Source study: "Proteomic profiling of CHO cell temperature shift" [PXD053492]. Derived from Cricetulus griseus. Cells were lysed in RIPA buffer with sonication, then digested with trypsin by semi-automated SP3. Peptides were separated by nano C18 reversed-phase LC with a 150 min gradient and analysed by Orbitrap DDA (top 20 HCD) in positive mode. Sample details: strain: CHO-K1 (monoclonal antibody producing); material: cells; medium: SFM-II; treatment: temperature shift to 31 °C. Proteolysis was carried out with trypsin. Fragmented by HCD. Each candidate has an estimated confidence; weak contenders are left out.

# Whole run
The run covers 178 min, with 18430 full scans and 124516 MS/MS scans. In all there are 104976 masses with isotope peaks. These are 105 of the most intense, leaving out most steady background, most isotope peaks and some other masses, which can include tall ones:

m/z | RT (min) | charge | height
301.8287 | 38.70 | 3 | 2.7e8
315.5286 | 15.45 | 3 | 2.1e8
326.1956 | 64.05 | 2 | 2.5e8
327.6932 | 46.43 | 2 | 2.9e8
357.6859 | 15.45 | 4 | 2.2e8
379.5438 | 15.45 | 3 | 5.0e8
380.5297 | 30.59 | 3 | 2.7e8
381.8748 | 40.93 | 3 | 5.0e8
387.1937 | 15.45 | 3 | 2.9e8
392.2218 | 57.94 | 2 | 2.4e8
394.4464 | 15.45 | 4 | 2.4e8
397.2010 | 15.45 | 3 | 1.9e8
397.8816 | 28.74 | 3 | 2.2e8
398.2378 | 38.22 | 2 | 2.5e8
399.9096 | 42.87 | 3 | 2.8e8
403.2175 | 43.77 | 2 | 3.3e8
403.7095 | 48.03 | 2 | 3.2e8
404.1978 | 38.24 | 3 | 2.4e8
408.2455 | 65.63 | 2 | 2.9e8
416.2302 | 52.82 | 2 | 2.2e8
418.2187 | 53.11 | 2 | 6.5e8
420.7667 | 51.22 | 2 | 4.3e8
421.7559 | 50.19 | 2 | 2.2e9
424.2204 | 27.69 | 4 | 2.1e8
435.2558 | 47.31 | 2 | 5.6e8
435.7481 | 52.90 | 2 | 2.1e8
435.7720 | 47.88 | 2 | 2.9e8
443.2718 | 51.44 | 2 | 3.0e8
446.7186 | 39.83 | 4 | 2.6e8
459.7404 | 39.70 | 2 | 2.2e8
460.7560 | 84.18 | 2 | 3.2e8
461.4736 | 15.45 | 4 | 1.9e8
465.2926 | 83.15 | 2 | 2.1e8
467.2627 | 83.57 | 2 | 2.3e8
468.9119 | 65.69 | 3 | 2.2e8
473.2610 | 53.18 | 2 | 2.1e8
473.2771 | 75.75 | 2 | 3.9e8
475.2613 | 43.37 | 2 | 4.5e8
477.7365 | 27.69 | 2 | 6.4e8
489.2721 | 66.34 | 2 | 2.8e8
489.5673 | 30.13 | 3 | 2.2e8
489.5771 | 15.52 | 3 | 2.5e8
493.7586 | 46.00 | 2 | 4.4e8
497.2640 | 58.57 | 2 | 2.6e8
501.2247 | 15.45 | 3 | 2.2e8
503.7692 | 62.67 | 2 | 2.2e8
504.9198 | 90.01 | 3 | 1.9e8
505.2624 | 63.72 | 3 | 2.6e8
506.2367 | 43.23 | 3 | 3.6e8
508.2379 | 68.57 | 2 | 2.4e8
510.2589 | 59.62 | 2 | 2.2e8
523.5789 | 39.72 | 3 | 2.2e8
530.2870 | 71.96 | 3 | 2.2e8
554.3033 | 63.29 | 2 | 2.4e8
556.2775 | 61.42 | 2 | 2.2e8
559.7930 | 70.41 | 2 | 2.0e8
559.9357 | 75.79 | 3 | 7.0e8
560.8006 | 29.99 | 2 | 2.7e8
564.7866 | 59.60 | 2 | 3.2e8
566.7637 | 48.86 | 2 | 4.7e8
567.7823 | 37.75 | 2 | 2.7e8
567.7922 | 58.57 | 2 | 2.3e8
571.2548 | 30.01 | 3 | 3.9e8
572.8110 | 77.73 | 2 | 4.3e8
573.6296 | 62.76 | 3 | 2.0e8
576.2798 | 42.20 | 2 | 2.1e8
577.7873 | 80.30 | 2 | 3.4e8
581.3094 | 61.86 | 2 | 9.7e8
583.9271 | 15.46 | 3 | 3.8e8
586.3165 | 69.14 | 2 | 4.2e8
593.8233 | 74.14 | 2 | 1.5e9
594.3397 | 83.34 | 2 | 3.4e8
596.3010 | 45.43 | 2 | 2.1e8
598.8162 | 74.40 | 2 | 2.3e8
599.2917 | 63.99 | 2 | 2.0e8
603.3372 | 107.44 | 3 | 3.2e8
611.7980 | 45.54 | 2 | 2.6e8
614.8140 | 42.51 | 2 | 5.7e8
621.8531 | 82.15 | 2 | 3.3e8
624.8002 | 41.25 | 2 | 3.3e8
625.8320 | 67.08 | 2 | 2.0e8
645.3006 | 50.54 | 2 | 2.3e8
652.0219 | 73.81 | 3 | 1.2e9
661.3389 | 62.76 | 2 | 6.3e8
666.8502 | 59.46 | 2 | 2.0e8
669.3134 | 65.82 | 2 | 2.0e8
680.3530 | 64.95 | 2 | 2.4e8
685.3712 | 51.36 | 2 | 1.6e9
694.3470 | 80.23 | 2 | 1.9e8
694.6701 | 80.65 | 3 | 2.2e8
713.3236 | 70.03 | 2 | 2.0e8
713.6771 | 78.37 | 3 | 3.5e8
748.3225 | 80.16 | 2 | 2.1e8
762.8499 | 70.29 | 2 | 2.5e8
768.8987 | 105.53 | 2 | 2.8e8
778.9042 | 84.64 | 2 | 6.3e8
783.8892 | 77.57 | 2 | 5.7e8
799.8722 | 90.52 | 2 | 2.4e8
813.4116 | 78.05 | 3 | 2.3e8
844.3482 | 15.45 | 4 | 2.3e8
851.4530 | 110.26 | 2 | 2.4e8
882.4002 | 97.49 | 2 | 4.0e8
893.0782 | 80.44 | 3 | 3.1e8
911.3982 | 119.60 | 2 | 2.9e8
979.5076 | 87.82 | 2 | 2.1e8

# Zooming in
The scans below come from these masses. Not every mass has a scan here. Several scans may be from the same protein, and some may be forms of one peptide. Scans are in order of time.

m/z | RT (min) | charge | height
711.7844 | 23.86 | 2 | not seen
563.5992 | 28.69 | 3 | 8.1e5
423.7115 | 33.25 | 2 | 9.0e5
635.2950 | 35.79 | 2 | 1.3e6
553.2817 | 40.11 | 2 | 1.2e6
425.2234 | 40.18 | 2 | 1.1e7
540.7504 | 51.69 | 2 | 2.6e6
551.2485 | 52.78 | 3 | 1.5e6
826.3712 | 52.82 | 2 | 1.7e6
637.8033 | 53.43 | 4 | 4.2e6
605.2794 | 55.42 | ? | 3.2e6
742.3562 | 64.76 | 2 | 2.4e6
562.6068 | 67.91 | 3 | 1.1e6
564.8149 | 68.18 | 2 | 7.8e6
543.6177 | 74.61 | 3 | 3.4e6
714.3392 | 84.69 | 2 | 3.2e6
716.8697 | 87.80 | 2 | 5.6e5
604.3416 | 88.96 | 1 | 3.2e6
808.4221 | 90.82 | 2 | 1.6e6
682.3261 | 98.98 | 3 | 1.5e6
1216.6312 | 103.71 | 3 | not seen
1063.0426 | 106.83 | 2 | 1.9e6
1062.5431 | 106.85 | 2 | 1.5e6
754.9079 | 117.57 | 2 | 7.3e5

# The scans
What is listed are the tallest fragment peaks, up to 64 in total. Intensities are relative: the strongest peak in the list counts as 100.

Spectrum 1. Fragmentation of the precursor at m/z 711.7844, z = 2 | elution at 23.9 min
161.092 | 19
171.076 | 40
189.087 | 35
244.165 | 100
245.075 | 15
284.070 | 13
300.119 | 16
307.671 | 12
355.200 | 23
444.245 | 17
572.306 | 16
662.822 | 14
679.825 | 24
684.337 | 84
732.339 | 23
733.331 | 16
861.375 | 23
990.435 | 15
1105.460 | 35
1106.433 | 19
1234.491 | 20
Potential peptides:
* STEDEEC(+57.02)QAEPK | 99%
What each peak is:
- y2, 244.165
- y4, 444.245
- y5, 572.306
- y6, 732.339
- y7, 861.375
- y8, 990.435
- y9, 1105.460
- y10, 1234.491
- b2, 189.087
- y3-H2O, 355.200
- b2-H2O, 171.076
- b3-H2O, 300.119
- a2, 161.092
- int ED, 245.075

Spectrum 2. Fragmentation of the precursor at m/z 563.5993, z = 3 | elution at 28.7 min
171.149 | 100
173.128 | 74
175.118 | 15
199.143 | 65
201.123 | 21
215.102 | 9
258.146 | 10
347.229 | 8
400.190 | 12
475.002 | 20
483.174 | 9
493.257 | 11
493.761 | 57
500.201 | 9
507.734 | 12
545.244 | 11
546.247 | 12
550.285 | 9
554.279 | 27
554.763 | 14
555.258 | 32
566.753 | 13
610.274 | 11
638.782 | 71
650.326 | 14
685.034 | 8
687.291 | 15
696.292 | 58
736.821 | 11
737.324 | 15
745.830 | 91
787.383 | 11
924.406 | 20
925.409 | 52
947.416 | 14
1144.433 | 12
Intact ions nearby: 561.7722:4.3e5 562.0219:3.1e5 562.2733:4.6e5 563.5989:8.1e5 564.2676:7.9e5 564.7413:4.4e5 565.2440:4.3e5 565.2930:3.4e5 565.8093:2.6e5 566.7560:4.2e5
Potential peptides:
* VVVDGSGQC(+57.02)HSTDTVK | 99%
What each peak is:
- y3, 347.229
- y6, 650.326
- y7, 787.383
- y8, 947.416
- y10++, 566.753
- y11++, 610.274
- y12++, 638.782
- y13++, 696.292
- y14++, 745.830
- b2, 199.143
- y13-H2O++, 687.291
- y14-H2O++, 736.821
- y14-NH3++, 737.324
- a2, 171.149
- int TV-CO, 173.128
- int TV, 201.123
- int VD, 215.102
- int GQC(+57.02)H, 483.174

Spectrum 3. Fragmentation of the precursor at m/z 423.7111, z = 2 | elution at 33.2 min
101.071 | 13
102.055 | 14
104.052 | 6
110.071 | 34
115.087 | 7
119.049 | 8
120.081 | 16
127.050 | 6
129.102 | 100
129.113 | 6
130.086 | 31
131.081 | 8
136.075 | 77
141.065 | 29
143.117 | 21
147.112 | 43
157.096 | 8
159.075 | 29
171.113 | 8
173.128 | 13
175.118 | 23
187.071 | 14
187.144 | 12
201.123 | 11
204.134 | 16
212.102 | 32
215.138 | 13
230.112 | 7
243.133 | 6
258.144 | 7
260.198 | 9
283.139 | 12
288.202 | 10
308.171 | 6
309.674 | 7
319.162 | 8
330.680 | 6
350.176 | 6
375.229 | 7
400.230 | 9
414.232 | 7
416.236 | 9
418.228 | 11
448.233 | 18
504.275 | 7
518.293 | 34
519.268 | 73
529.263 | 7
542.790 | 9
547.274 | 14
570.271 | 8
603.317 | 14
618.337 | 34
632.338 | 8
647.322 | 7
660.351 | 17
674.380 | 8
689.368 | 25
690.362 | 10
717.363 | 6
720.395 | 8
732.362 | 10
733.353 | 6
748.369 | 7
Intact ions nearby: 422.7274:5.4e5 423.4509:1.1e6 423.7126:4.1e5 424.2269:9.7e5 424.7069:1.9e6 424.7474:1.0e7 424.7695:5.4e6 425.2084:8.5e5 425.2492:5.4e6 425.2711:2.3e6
Potential peptides:
* ADIEVDGK | 99%
What each peak is:
- y1, 147.112
- y2, 204.134
- y3, 319.162
- y4, 418.228
- y5, 547.274
- y6, 660.351
- y6++, 330.680
- b2, 187.071
- y1-H2O, 129.102
- y1-NH3, 130.086
- y5-H2O, 529.263
- a2, 159.075
- imm. E, 102.055

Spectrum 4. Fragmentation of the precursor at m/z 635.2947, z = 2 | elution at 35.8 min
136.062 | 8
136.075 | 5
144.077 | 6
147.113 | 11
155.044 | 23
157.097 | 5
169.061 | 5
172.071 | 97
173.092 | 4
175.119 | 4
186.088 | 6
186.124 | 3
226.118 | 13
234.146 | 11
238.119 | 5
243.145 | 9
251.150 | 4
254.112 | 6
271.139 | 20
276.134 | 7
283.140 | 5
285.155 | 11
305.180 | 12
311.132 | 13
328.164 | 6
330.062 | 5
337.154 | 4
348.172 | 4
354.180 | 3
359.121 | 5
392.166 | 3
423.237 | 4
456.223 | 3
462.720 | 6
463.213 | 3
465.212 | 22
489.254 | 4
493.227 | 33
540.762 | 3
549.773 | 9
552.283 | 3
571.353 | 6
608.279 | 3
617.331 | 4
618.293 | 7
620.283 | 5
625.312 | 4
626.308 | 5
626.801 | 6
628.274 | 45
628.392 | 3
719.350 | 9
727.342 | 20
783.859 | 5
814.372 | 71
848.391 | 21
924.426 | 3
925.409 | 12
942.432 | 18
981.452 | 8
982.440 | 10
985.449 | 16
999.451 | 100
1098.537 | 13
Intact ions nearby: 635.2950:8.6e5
Potential peptides:
* GNVGQSVYC(+57.02)ASK | 99%
What each peak is:
- y1, 147.113
- y2, 234.146
- y3, 305.180
- y4, 465.212
- y5, 628.274
- y6, 727.342
- y7, 814.372
- y8, 942.432
- y9, 999.451
- y10, 1098.537
- y10++, 549.773
- b2, 172.071
- b3, 271.139
- b4, 328.164
- b5, 456.223
- y8-H2O, 924.426
- y8-NH3, 925.409
- y8-H2O++, 462.720
- y8-NH3++, 463.213
- y9-H2O, 981.452
- y9-NH3, 982.440
- y10-H2O++, 540.762
- b2-NH3, 155.044
- b3-NH3, 254.112
- b4-NH3, 311.132
- a2, 144.077
- a3, 243.145
- int VG, 157.097
- int GQ, 186.088
- int VGQ, 285.155
- imm. Y, 136.075
Looks chimeric with: TAIHEVMEQGR [z=2] - b2 173.092, y1 175.119, b4 423.237, y5 620.283, y6 719.350, y7 848.391, y8 985.449

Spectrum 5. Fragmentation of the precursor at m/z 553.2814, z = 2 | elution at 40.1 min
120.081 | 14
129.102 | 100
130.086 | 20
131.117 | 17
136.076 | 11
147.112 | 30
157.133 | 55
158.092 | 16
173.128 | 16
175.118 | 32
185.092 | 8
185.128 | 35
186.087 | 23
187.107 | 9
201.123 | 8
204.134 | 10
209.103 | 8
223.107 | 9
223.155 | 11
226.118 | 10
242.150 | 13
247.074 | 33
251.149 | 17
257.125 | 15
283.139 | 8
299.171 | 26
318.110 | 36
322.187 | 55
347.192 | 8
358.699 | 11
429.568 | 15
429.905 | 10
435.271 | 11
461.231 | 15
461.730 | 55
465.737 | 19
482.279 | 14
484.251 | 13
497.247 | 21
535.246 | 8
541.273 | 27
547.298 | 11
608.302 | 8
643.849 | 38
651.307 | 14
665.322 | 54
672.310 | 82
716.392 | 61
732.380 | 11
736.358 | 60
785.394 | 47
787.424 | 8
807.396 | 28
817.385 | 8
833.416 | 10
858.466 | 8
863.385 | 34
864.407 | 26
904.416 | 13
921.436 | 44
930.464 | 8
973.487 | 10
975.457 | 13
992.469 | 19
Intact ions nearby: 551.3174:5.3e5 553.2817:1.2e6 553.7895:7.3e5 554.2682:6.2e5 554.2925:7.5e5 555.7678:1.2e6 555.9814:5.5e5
Potential peptides:
* LANAAGFNAEK | 99%
What each peak is:
- y1, 147.112
- y3, 347.192
- y4, 461.231
- y5, 608.302
- y6, 665.322
- y7, 736.358
- y8, 807.396
- y9, 921.436
- y10, 992.469
- b2, 185.128
- b3, 299.171
- y1-H2O, 129.102
- y1-NH3, 130.086
- y9-NH3, 904.416
- y10-NH3, 975.457
- a2, 157.133
- int ANA, 257.125
- imm. F, 120.081
Looks chimeric with: MDAAPQSLSGK [z=2] - y2 204.134, b2 247.074, b3 318.110, y7 716.392, y8 787.424, y9 858.466, y10 973.487

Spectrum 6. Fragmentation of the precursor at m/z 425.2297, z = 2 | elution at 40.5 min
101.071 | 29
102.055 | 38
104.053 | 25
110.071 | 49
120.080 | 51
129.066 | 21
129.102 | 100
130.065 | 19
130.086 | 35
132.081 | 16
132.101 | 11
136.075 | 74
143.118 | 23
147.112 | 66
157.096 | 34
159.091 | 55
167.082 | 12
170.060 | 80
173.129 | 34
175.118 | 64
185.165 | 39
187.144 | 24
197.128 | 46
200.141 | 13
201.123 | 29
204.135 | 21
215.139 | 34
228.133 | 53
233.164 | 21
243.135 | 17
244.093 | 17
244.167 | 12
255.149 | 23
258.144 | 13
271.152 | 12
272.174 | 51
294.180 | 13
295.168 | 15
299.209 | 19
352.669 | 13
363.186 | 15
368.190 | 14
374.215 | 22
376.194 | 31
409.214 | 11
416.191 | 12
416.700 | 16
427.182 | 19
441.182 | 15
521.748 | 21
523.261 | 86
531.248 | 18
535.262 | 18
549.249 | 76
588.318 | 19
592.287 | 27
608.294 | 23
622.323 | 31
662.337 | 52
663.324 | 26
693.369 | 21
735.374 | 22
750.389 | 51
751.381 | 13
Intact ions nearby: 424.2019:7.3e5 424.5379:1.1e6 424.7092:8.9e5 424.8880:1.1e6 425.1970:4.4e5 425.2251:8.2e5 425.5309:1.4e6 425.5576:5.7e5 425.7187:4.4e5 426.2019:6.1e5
Potential peptides:
* VGAVFGGSR | 99%
What each peak is:
- y1, 175.118
- y4, 376.194
- y5, 523.261
- y6, 622.323
- y7, 693.369
- y8, 750.389
- b2, 157.096
- b3, 228.133
- b7, 588.318
- a2, 129.102
- a3, 200.141
- imm. F, 120.080

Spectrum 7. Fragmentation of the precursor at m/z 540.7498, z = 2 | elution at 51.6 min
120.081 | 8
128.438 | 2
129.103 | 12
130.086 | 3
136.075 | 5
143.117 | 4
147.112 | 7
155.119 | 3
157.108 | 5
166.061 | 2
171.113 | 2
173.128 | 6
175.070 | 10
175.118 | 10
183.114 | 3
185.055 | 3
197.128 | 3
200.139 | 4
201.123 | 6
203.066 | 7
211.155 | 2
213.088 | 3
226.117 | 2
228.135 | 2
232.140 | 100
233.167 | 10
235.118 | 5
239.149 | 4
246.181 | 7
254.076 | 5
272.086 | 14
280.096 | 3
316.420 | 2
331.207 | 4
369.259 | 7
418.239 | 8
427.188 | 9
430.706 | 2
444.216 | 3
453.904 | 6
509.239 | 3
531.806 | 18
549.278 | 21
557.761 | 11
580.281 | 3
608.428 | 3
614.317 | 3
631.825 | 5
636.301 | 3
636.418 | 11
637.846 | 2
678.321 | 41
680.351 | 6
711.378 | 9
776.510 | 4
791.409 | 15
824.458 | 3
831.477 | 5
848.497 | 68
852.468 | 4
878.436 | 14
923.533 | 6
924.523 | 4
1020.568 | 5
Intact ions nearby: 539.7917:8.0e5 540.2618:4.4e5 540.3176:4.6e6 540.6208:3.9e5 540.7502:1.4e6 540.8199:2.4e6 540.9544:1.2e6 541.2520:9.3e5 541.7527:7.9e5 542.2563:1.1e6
Potential peptides:
* DSSLEMSGVR | 99%
What each peak is:
- y1, 175.118
- y3, 331.207
- y4, 418.239
- y5, 549.278
- y6, 678.321
- y7, 791.409
- y8, 878.436
- b2, 203.066
- y1-H2O, 157.108
- b2-H2O, 185.055
- b3-H2O, 272.086
- a2, 175.070
Looks chimeric with: RVIPGLPDGR [z=2] - y2 232.140, b3 369.259, y4 444.216, b6 636.418, y7 711.378, y8 824.458, b8 848.497, y9 923.533

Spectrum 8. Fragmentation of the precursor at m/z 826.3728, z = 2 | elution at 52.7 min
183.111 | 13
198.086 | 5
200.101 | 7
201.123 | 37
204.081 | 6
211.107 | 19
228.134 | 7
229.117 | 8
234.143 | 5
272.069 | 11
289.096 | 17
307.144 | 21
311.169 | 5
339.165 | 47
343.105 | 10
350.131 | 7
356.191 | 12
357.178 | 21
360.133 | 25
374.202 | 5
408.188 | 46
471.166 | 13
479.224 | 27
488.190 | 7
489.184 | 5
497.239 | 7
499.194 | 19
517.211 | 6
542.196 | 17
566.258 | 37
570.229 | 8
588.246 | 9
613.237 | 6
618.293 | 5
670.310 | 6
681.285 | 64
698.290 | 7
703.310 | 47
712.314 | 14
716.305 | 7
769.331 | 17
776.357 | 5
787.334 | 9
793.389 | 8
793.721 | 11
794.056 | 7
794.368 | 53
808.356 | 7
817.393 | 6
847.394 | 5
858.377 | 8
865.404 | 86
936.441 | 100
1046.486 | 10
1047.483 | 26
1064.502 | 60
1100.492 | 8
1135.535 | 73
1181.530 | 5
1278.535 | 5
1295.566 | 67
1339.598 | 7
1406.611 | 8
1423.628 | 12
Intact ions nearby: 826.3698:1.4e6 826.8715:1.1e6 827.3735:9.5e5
Potential peptides:
* EVQC(+57.02)AQAAIDSATC(+57.02)K | 99%
What each peak is:
- y2, 307.144
- y3, 408.188
- y4, 479.224
- y5, 566.258
- y6, 681.285
- y7, 794.368
- y8, 865.404
- y9, 936.441
- y10, 1064.502
- y11, 1135.535
- y12, 1295.566
- y13, 1423.628
- y13++, 712.314
- b2, 229.117
- b3, 357.178
- b4, 517.211
- b5, 588.246
- b6, 716.305
- b7, 787.334
- b8, 858.377
- y7-H2O, 776.357
- y8-H2O, 847.394
- y10-H2O, 1046.486
- y10-NH3, 1047.483
- y12-NH3, 1278.535
- y13-NH3, 1406.611
- y13-H2O++, 703.310
- b2-H2O, 211.107
- b3-H2O, 339.165
- b4-H2O, 499.194
- b5-H2O, 570.229
- b6-H2O, 698.290
- b7-H2O, 769.331
- a2, 201.123
- int AQ, 200.101
- int VQ, 228.134
- int QC(+57.02), 289.096
- int QC(+57.02)A, 360.133
- int QC(+57.02)AQ, 488.190

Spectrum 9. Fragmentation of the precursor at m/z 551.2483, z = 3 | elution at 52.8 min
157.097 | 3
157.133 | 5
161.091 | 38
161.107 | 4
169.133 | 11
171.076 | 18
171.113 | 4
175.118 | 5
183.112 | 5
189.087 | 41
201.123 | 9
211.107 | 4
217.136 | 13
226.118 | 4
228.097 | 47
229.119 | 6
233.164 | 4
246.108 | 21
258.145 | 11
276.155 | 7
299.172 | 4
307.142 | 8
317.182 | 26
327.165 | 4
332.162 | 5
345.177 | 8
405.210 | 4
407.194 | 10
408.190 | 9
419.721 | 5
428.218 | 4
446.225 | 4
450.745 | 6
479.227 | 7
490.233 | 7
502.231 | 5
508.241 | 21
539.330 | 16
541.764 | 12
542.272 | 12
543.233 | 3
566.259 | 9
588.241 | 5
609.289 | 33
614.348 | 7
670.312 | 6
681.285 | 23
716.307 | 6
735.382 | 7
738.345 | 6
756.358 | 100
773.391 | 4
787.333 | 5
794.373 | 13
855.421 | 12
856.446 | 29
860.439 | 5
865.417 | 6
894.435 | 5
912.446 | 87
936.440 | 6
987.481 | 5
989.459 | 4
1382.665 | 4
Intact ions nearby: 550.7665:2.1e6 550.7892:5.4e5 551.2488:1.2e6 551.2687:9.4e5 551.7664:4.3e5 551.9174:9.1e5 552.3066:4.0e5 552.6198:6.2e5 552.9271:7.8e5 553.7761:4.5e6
The same neutral mass as scan 8, in a different charge state and at about the same time. Recurring here: that scan's y2, y3, y4, y5, y6, y7, y8 and y9.
Potential peptides:
* EVQC(+57.02)AQAAIDSATC(+57.02)K | 90%
What each peak is:
- y2, 307.142
- y3, 408.190
- y4, 479.227
- y5, 566.259
- y6, 681.285
- y7, 794.373
- y8, 865.417
- y9, 936.440
- b2, 229.119
- b5, 588.241
- b6, 716.307
- b7, 787.333
- b2-H2O, 211.107
- a2, 201.123

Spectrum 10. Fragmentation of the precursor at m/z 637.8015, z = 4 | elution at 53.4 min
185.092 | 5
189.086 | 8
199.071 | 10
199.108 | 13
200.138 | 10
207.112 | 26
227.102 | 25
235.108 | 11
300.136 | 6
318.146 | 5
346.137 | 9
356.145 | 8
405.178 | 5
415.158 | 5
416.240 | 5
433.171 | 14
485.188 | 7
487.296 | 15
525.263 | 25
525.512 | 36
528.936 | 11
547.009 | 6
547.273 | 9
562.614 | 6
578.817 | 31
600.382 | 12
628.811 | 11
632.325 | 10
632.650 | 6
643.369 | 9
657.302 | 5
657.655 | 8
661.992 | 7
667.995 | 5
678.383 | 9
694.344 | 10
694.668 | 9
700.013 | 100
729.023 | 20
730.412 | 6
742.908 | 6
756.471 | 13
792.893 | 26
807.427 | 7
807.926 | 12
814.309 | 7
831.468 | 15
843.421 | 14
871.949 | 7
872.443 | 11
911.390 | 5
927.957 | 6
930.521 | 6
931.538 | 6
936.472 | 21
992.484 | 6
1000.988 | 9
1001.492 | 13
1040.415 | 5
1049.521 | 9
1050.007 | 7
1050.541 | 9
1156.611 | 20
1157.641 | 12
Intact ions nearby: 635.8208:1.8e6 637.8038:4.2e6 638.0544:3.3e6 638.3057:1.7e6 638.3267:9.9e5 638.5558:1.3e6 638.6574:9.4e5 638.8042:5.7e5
Potential peptides:
* ESFSPEEEEEAKPEVTSVRPGSK | 99%
What each peak is:
- y7, 730.412
- y8, 831.468
- y8++, 416.240
- y9, 930.521
- y11, 1156.611
- y11++, 578.817
- y13++, 678.383
- y14++, 742.908
- y15++, 807.427
- y16++, 871.949
- y17++, 936.472
- y18++, 1000.988
- y19++, 1049.521
- y19+++, 700.013
- y20+++, 729.023
- y17-NH3++, 927.957
- y18-NH3++, 992.484
- b2-H2O, 199.071
- b3-H2O, 346.137
- b4-H2O, 433.171
- a2, 189.086
- int SP, 185.092
- int PE-CO, 199.108
- int AK, 200.138
- int SF-CO, 207.112
- int PE, 227.102
- int SF, 235.108
- int PEE, 356.145
- int PEEE, 485.188
- y15++ iso1, 807.926
- y16++ iso1, 872.443
- y18++ iso1, 1001.492

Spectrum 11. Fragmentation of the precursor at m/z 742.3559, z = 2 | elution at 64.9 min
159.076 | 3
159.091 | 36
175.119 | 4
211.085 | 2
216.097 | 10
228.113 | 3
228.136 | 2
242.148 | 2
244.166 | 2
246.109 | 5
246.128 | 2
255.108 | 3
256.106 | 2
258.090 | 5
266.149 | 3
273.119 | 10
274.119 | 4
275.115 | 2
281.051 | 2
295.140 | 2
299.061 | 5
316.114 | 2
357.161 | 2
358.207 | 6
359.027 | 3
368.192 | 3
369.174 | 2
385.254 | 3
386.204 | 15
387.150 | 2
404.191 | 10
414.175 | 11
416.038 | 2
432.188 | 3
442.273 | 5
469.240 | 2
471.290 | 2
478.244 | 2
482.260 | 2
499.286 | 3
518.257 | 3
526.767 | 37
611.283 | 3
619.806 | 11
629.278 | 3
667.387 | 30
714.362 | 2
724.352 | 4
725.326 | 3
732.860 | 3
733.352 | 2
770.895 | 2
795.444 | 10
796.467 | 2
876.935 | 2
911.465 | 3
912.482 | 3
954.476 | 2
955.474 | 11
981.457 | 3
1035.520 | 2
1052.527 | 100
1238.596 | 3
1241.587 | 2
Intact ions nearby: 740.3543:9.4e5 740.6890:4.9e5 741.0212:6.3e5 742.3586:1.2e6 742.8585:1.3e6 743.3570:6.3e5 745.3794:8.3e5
Potential peptides:
* TGSWPC(+57.02)QPQGPLR | 99%
What each peak is:
- y1, 175.119
- y3, 385.254
- y4, 442.273
- y6, 667.387
- y7, 795.444
- y8, 955.474
- y8++, 478.244
- y9, 1052.527
- y9++, 526.767
- y10, 1238.596
- y10++, 619.806
- b2, 159.076
- b3, 246.109
- b4, 432.188
- y9-NH3++, 518.257
- b4-H2O, 414.175
- a4, 404.191
- p-H2O++, 733.352
- int SW-H2O, 256.106
- int PC(+57.02), 258.090
- int SW, 274.119
- imm. W, 159.091

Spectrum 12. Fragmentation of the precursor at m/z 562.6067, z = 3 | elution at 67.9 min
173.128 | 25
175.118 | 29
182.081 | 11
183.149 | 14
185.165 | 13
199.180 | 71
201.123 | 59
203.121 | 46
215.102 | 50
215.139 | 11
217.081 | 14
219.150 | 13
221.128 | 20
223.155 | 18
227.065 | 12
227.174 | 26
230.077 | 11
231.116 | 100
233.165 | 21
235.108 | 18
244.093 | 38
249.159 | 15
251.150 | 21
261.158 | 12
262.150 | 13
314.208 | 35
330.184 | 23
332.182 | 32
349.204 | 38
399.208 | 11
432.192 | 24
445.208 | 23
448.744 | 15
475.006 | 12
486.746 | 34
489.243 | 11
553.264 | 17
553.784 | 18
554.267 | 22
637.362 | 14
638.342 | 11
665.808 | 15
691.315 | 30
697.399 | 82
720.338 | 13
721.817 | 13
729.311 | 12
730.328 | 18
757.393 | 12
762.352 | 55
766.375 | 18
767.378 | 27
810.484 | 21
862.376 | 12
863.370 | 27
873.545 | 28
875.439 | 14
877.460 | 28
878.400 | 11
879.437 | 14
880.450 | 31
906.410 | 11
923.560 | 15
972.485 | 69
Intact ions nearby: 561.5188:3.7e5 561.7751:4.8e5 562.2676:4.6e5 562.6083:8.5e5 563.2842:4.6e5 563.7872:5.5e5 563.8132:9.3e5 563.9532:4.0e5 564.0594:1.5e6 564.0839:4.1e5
Potential peptides:
* ILEDENPLAEYHSR | 99%
What each peak is:
- y1, 175.118
- y2, 262.150
- y3, 399.208
- y5, 691.315
- y6, 762.352
- y7, 875.439
- y8, 972.485
- y8++, 486.746
- y11++, 665.808
- y12++, 730.328
- b2, 227.174
- y12-NH3++, 721.817
- a2, 199.180

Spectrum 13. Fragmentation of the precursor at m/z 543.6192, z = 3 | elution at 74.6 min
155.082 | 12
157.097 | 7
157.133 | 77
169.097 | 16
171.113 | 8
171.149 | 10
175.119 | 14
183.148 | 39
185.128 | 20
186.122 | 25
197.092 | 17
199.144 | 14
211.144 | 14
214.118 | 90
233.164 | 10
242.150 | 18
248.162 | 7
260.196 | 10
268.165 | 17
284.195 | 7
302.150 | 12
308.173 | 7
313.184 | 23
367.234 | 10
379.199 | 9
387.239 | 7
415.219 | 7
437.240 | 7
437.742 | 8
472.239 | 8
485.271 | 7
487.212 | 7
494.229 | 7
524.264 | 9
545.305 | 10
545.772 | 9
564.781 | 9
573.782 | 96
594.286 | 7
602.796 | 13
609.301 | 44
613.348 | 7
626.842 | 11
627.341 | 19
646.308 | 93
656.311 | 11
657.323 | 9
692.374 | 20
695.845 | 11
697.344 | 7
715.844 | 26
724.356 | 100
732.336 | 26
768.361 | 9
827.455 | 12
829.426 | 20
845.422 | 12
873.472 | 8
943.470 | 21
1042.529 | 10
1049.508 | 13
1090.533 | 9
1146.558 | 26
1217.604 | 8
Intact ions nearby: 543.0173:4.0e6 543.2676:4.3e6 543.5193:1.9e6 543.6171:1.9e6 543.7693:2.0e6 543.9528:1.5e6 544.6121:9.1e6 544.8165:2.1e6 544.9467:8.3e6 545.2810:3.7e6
Potential peptides:
* VNVVAPGFIHTDMTK | 99%
What each peak is:
- y2, 248.162
- y3, 379.199
- y4, 494.229
- y6, 732.336
- y7, 845.422
- y9, 1049.508
- y10, 1146.558
- y10++, 573.782
- y11, 1217.604
- y11++, 609.301
- b2, 214.118
- b3, 313.184
- y10-H2O++, 564.781
- b2-NH3, 197.092
- a2, 186.122
- int VAP, 268.165
- int PGF, 302.150
- int VVAP, 367.234
Looks chimeric with: ALGVSNFNHFQIER [z=3] - y1 175.119, b2 185.128, b3 242.150, y4 545.305, y5 692.374, y6 829.426, y7 943.470

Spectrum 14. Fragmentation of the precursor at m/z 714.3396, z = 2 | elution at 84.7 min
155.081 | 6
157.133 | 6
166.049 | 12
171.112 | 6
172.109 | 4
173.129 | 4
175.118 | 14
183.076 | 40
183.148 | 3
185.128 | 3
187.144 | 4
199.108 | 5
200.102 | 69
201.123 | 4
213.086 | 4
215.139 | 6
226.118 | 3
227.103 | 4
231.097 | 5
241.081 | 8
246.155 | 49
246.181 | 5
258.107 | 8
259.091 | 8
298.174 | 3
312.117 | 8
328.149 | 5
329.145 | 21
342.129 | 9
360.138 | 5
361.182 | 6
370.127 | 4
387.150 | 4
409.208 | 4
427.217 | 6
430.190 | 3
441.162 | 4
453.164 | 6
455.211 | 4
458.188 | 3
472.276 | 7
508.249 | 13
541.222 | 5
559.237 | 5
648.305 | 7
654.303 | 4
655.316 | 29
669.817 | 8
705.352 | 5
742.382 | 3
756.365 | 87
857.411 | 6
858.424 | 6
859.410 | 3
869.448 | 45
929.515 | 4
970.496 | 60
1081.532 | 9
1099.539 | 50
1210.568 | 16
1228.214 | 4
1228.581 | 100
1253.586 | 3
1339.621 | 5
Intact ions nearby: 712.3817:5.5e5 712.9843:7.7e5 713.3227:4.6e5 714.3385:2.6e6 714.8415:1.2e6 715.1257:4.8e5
Potential peptides:
* AQEETITFFDAR | 99%
What each peak is:
- y1, 175.118
- y2, 246.155
- y3, 361.182
- y4, 508.249
- y5, 655.316
- y6, 756.365
- y7, 869.448
- y8, 970.496
- y9, 1099.539
- y10, 1228.581
- b2, 200.102
- b3, 329.145
- b4, 458.188
- b5, 559.237
- y9-H2O, 1081.532
- y10-H2O, 1210.568
- y11-NH3, 1339.621
- y11-H2O++, 669.817
- b2-NH3, 183.076
- b3-NH3, 312.117
- b4-NH3, 441.162
- b5-H2O, 541.222
- b6-H2O, 654.303
- a2, 172.109
- a4, 430.190
- int TI-CO, 187.144
- int ET-H2O, 213.086
- int TI, 215.139
- int ET, 231.097
- int EE-H2O, 241.081
- int QE, 258.107
- int EE, 259.091
- int EET-H2O, 342.129
- int EET, 360.138
- int QEE, 387.150

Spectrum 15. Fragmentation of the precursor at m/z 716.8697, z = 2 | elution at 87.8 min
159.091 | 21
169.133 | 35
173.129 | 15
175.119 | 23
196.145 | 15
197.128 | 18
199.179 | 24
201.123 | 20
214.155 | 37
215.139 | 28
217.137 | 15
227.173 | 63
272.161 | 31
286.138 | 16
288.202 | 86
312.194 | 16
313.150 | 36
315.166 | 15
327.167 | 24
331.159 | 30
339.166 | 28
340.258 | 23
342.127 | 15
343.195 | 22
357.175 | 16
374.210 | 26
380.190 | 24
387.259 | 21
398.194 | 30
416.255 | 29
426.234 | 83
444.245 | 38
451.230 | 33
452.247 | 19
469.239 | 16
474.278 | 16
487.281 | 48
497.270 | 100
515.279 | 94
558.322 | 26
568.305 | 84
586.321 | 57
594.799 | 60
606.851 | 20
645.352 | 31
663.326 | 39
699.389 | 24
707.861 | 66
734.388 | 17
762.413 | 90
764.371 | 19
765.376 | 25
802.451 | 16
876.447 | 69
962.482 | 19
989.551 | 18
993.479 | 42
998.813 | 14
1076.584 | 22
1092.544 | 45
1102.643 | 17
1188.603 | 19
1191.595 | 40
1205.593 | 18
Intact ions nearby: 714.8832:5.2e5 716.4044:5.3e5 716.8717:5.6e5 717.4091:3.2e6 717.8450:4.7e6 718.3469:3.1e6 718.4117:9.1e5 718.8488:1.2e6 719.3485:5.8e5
Potential peptides:
* QLDSLNPYVDIR | 99%
What each peak is:
- y1, 175.119
- y2, 288.202
- y6, 762.413
- y7, 876.447
- y8, 989.551
- y9, 1076.584
- y10, 1191.595
- b3, 357.175
- b3-H2O, 339.166
- a2, 214.155
- p-H2O++, 707.861
- int SLN, 315.166

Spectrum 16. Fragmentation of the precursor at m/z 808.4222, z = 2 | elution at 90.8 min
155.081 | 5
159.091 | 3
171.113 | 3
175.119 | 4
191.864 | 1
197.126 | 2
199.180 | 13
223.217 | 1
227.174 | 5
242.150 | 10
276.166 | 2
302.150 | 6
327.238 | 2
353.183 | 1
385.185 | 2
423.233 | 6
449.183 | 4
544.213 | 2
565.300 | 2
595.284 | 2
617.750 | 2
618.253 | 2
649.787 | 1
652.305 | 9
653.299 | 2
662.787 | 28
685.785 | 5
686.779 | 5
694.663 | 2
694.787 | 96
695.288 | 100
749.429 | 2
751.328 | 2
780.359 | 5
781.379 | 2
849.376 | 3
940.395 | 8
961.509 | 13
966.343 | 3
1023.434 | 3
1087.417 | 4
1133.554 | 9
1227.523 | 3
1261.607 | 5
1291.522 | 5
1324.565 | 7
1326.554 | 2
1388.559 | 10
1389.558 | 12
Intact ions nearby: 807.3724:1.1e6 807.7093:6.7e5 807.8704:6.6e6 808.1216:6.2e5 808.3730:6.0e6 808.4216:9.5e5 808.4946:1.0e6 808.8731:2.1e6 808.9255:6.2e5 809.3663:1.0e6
Potential peptides:
* LGALQGDPDALNLYR | 90%
What each peak is:
- y1, 175.119
- y6, 749.429
- y8, 961.509
- y10, 1133.554
- y11, 1261.607
- b2, 171.113
- b3, 242.150
Looks chimeric with: IIPGFM(+15.99)C(+57.02)QGGDFTR [z=2] - b2 227.174, y2 276.166, y3 423.233, y5 595.284, y6 652.305, y7 780.359, y8 940.395, y11 1291.522

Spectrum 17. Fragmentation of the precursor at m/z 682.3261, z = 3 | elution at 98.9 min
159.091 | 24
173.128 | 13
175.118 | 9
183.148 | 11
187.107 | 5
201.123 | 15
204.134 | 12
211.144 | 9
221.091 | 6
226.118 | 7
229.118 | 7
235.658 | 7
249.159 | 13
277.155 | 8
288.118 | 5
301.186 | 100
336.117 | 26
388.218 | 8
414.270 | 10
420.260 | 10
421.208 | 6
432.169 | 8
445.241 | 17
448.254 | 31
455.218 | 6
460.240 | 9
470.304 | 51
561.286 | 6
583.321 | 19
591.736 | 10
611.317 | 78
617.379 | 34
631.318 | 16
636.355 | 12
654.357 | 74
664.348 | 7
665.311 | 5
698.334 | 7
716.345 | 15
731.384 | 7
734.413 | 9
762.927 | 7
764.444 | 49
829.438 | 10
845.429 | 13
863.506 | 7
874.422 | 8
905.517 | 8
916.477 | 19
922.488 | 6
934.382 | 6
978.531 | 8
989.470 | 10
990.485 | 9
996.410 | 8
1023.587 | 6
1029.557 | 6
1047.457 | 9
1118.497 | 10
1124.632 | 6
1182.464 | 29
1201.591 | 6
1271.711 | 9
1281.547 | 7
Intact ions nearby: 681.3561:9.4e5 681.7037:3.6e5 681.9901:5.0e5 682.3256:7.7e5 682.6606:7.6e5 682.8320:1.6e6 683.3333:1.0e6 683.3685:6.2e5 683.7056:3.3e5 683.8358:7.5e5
Potential peptides:
* FSFHSSSSEADVFFPVVR | 90%
What each peak is:
- y1, 175.118
- y4, 470.304
- y4++, 235.658
- y5, 617.379
- y6, 764.444
- y7, 863.506
- y8, 978.531
- b9, 996.410
- b11, 1182.464
- b11++, 591.736
- b12, 1281.547
- int SEA, 288.118
Looks chimeric with: YGDLANWMIPGK [z=2] - y2 204.134, b2 221.091, y3 301.186, b3 336.117, y4 414.270, y6 731.384, y7 845.429, y9 1029.557

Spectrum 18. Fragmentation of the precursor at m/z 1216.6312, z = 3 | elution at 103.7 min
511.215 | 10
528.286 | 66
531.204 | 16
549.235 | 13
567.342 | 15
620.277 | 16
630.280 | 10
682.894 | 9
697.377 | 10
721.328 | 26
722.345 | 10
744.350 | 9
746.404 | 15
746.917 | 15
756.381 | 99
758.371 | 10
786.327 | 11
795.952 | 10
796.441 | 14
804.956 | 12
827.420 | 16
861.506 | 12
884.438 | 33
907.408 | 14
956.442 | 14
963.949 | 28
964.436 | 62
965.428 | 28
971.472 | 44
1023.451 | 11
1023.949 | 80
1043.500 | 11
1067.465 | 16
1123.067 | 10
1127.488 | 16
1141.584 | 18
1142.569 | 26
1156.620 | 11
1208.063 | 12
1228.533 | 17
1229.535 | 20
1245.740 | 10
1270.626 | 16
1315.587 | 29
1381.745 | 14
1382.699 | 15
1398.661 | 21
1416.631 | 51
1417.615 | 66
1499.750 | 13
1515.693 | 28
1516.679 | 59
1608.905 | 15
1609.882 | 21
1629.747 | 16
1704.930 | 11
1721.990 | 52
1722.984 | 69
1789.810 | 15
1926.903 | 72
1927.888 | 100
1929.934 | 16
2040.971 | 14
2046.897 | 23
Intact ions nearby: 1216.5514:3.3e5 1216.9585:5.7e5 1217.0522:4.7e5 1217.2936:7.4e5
Potential peptides:
* VKIPEPPVQASVYTVIPDSQTQEGLSGAPMPGAAGR | 90%
What each peak is:
- y6, 528.286
- y8, 756.381
- y9, 827.420
- y10, 884.438
- y11, 971.472
- y13, 1141.584
- y14, 1270.626
- y15, 1398.661
- y16, 1499.750
- y20, 1926.903
- y20++, 963.949
- b5, 567.342
- b12, 1245.740
- b15, 1608.905
- b15++, 804.956
- b16, 1721.990
- b16++, 861.506
- b26++, 1382.699
- b14-H2O++, 746.404
- b14-NH3++, 746.917
- b15-H2O++, 795.952
- b15-NH3++, 796.441
- b16-NH3, 1704.930
- b16 iso1, 1722.984
Looks chimeric with: LVSSPC(+57.02)C(+57.02)IVTSTYGWTANMER [z=2] - y6 721.328, y7 907.408, y8 964.436, y9 1127.488, y12 1416.631, y13 1515.693

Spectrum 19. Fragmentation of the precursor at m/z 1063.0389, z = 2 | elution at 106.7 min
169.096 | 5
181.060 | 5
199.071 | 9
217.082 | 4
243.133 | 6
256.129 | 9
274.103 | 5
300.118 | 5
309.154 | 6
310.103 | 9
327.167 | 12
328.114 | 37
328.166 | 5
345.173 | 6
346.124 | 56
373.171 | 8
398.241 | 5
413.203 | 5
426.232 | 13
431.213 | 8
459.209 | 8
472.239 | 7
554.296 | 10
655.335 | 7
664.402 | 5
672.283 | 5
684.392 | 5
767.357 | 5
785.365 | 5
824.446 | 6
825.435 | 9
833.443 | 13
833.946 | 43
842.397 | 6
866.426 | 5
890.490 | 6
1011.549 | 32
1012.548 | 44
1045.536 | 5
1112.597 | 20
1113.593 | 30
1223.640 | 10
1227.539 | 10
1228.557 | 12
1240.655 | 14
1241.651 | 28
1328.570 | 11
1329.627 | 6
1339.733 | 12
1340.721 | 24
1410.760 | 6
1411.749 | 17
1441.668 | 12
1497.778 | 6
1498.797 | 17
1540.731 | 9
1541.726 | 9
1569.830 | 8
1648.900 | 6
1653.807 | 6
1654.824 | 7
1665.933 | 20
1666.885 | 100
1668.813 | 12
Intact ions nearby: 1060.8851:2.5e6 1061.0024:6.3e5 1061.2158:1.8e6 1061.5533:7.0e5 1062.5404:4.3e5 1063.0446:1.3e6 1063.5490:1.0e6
Potential peptides:
* ESEIPASAVQ(+0.98)TPSYGFSLLK | 95%
What each peak is:
- y6, 664.402
- y9, 1011.549
- y10, 1112.597
- y11, 1241.651
- y12, 1340.721
- y13, 1411.749
- y14, 1498.797
- y15, 1569.830
- y16, 1666.885
- y16++, 833.946
- y17++, 890.490
- b2, 217.082
- b3, 346.124
- b4, 459.209
- b8, 785.365
- y11-H2O, 1223.640
- y16-NH3++, 825.435
- b2-H2O, 199.071
- b3-H2O, 328.114
- b8-H2O, 767.357
- b9-H2O, 866.426
- a4, 431.213
- int PA, 169.096
- int EI, 243.133
- int PAS, 256.129
- int PASA, 327.167
- int PASAV, 426.232

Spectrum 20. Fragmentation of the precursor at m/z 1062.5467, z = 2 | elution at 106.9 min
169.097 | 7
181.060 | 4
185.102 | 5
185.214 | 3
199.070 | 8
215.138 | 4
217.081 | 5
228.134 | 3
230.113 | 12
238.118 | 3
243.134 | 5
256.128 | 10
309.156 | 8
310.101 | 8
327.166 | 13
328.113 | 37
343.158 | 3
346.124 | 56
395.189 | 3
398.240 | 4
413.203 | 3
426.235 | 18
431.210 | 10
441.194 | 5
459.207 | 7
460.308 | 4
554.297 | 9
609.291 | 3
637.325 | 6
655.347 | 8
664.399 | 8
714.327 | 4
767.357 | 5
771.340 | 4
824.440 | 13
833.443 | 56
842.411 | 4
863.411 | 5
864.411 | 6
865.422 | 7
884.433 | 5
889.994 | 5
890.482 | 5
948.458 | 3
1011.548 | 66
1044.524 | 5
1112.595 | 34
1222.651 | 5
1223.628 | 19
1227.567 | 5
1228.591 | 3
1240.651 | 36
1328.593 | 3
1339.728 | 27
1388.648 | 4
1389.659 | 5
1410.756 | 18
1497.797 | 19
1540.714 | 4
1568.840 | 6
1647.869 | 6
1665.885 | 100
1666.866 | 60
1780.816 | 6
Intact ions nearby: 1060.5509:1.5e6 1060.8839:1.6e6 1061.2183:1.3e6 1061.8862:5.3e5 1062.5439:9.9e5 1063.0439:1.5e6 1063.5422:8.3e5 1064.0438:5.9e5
Against scan 19, the neutral mass is about 0.98 Da lighter. Shared peaks include that scan's b2, b3, b4, y6, y9 and y10. Shifted by that mass: scan 19's y11 to 1240.651, y12 to 1339.728, y13 to 1410.756, y14 to 1497.797, y15 to 1568.840.
Potential peptides:
* ESEIPASAVQTPSYGFSLLK | 99%
What each peak is:
- y4, 460.308
- y6, 664.399
- y9, 1011.548
- y10, 1112.595
- y11, 1240.651
- y12, 1339.728
- y13, 1410.756
- y14, 1497.797
- y15, 1568.840
- y16, 1665.885
- y16++, 833.443
- y17++, 889.994
- b2, 217.081
- b3, 346.124
- b4, 459.207
- b7, 714.327
- b9, 884.433
- y11-H2O, 1222.651
- y11-NH3, 1223.628
- y16-H2O, 1647.869
- y16-H2O++, 824.440
- b2-H2O, 199.070
- b3-H2O, 328.113
- b4-H2O, 441.194
- b6-H2O, 609.291
- b8-H2O, 767.357
- a4, 431.210
- int PA, 169.097
- int EI-CO, 215.138
- int VQ, 228.134
- int QT, 230.113
- int PAS-H2O, 238.118
- int EI, 243.134
- int PAS, 256.128
- int QTP-H2O, 309.156
- int QTP, 327.166
- int VQTP, 426.235

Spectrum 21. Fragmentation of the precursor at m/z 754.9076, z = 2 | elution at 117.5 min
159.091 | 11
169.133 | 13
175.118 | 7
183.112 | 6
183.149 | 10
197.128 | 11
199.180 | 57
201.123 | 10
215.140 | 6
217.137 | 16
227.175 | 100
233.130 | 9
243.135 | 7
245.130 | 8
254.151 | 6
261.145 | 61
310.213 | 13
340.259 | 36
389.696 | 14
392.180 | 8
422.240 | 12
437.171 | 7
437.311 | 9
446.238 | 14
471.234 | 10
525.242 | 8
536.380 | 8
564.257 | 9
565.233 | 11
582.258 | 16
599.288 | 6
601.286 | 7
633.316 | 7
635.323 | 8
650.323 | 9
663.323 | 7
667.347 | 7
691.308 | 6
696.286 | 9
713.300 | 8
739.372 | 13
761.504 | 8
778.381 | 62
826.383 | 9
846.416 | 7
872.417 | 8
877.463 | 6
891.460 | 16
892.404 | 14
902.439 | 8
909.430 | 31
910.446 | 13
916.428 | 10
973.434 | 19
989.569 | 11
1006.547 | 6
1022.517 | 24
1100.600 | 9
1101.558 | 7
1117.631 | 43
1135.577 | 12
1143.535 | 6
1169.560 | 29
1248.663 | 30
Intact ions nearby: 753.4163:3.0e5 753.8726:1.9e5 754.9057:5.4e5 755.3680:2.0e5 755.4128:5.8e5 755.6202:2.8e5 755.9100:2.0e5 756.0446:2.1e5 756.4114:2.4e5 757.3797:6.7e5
Potential peptides:
* LILPVGPAGGNQMLE | 99%
What each peak is:
- y2, 261.145
- y3, 392.180
- y6, 691.308
- y9, 916.428
- y10, 973.434
- y12, 1169.560
- b2, 227.175
- b3, 340.259
- b4, 437.311
- b5, 536.380
- b8, 761.504
- b11, 989.569
- b12, 1117.631
- b13, 1248.663
- y2-H2O, 243.135
- b12-NH3, 1100.600
- a2, 199.180
- int PV-CO, 169.133
- int PV, 197.128
- int ML-CO, 217.137
- int ML, 245.130
- int PVG, 254.151
- int LPV, 310.213
- int PVGPA, 422.240
- int PAGGNQ, 525.242

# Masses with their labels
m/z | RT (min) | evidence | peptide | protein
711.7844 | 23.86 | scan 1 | STEDEEC(+57.02)QAEPK | Ahnak2
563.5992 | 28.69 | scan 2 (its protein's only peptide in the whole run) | VVVDGSGQC(+57.02)HSTDTVK | Smurf2 (rests on one peptide)
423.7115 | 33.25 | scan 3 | ADIEVDGK | Transforming protein RhoA-like protein (A0A061I739)
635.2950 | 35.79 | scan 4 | GNVGQSVYC(+57.02)ASK | Cbr4
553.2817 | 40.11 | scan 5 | LANAAGFNAEK | Lacc1
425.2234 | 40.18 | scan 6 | VGAVFGGSR | Cbr4
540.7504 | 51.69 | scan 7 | DSSLEMSGVR | Ahnak2
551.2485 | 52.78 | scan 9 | EVQC(+57.02)AQAAIDSATC(+57.02)K | Ahnak2
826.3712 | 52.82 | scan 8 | EVQC(+57.02)AQAAIDSATC(+57.02)K | Ahnak2
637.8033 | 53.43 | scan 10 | ESFSPEEEEEAKPEVTSVRPGSK | Ahnak2
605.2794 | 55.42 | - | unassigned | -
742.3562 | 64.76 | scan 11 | TGSWPC(+57.02)QPQGPLR | Ahnak2
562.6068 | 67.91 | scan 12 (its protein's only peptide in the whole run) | ILEDENPLAEYHSR | Trip4 (rests on one peptide)
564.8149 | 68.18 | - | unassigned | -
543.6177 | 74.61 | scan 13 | VNVVAPGFIHTDMTK | Cbr4
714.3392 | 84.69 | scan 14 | AQEETITFFDAR | Ahnak2
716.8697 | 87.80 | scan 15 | QLDSLNPYVDIR | Lacc1
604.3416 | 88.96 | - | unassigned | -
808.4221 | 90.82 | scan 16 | LGALQGDPDALNLYR | Vps18
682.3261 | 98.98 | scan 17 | FSFHSSSSEADVFFPVVR | Ahnak2
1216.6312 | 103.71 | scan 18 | VKIPEPPVQASVYTVIPDSQTQEGLSGAPMPGAAGR | Ahnak2
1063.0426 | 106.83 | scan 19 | ESEIPASAVQ(+0.98)TPSYGFSLLK | Ahnak2
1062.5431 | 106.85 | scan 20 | ESEIPASAVQTPSYGFSLLK | Ahnak2
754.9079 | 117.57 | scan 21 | LILPVGPAGGNQMLE | Protein-L-isoaspartate O-methyltransferase (A0A061IK25)

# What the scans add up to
- Scans 1, 7, 8, 9, 10, 11, 14, 17, 18, 19 and 20: 9 peptides of Protein AHNAK2 isoform X2 (Ahnak2, A0A9J7FZR3). These scans cover residues 5745-5754, 5785-5797, 5835-5867, 5943-5998 and 6146-6192 of its 6223 residues.
- Scans 4, 6 and 13: 3 peptides of 3-oxoacyl-[acyl-carrier-protein] reductase (Cbr4, G3H3B9). These scans cover residues 4-12, 140-151 and 172-186 of its 236 residues.
- Scans 5 and 15: 2 peptides of Purine nucleoside phosphorylase LACC1 (Lacc1, G3H846). These scans cover residues 229-239 and 360-371 of its 427 residues.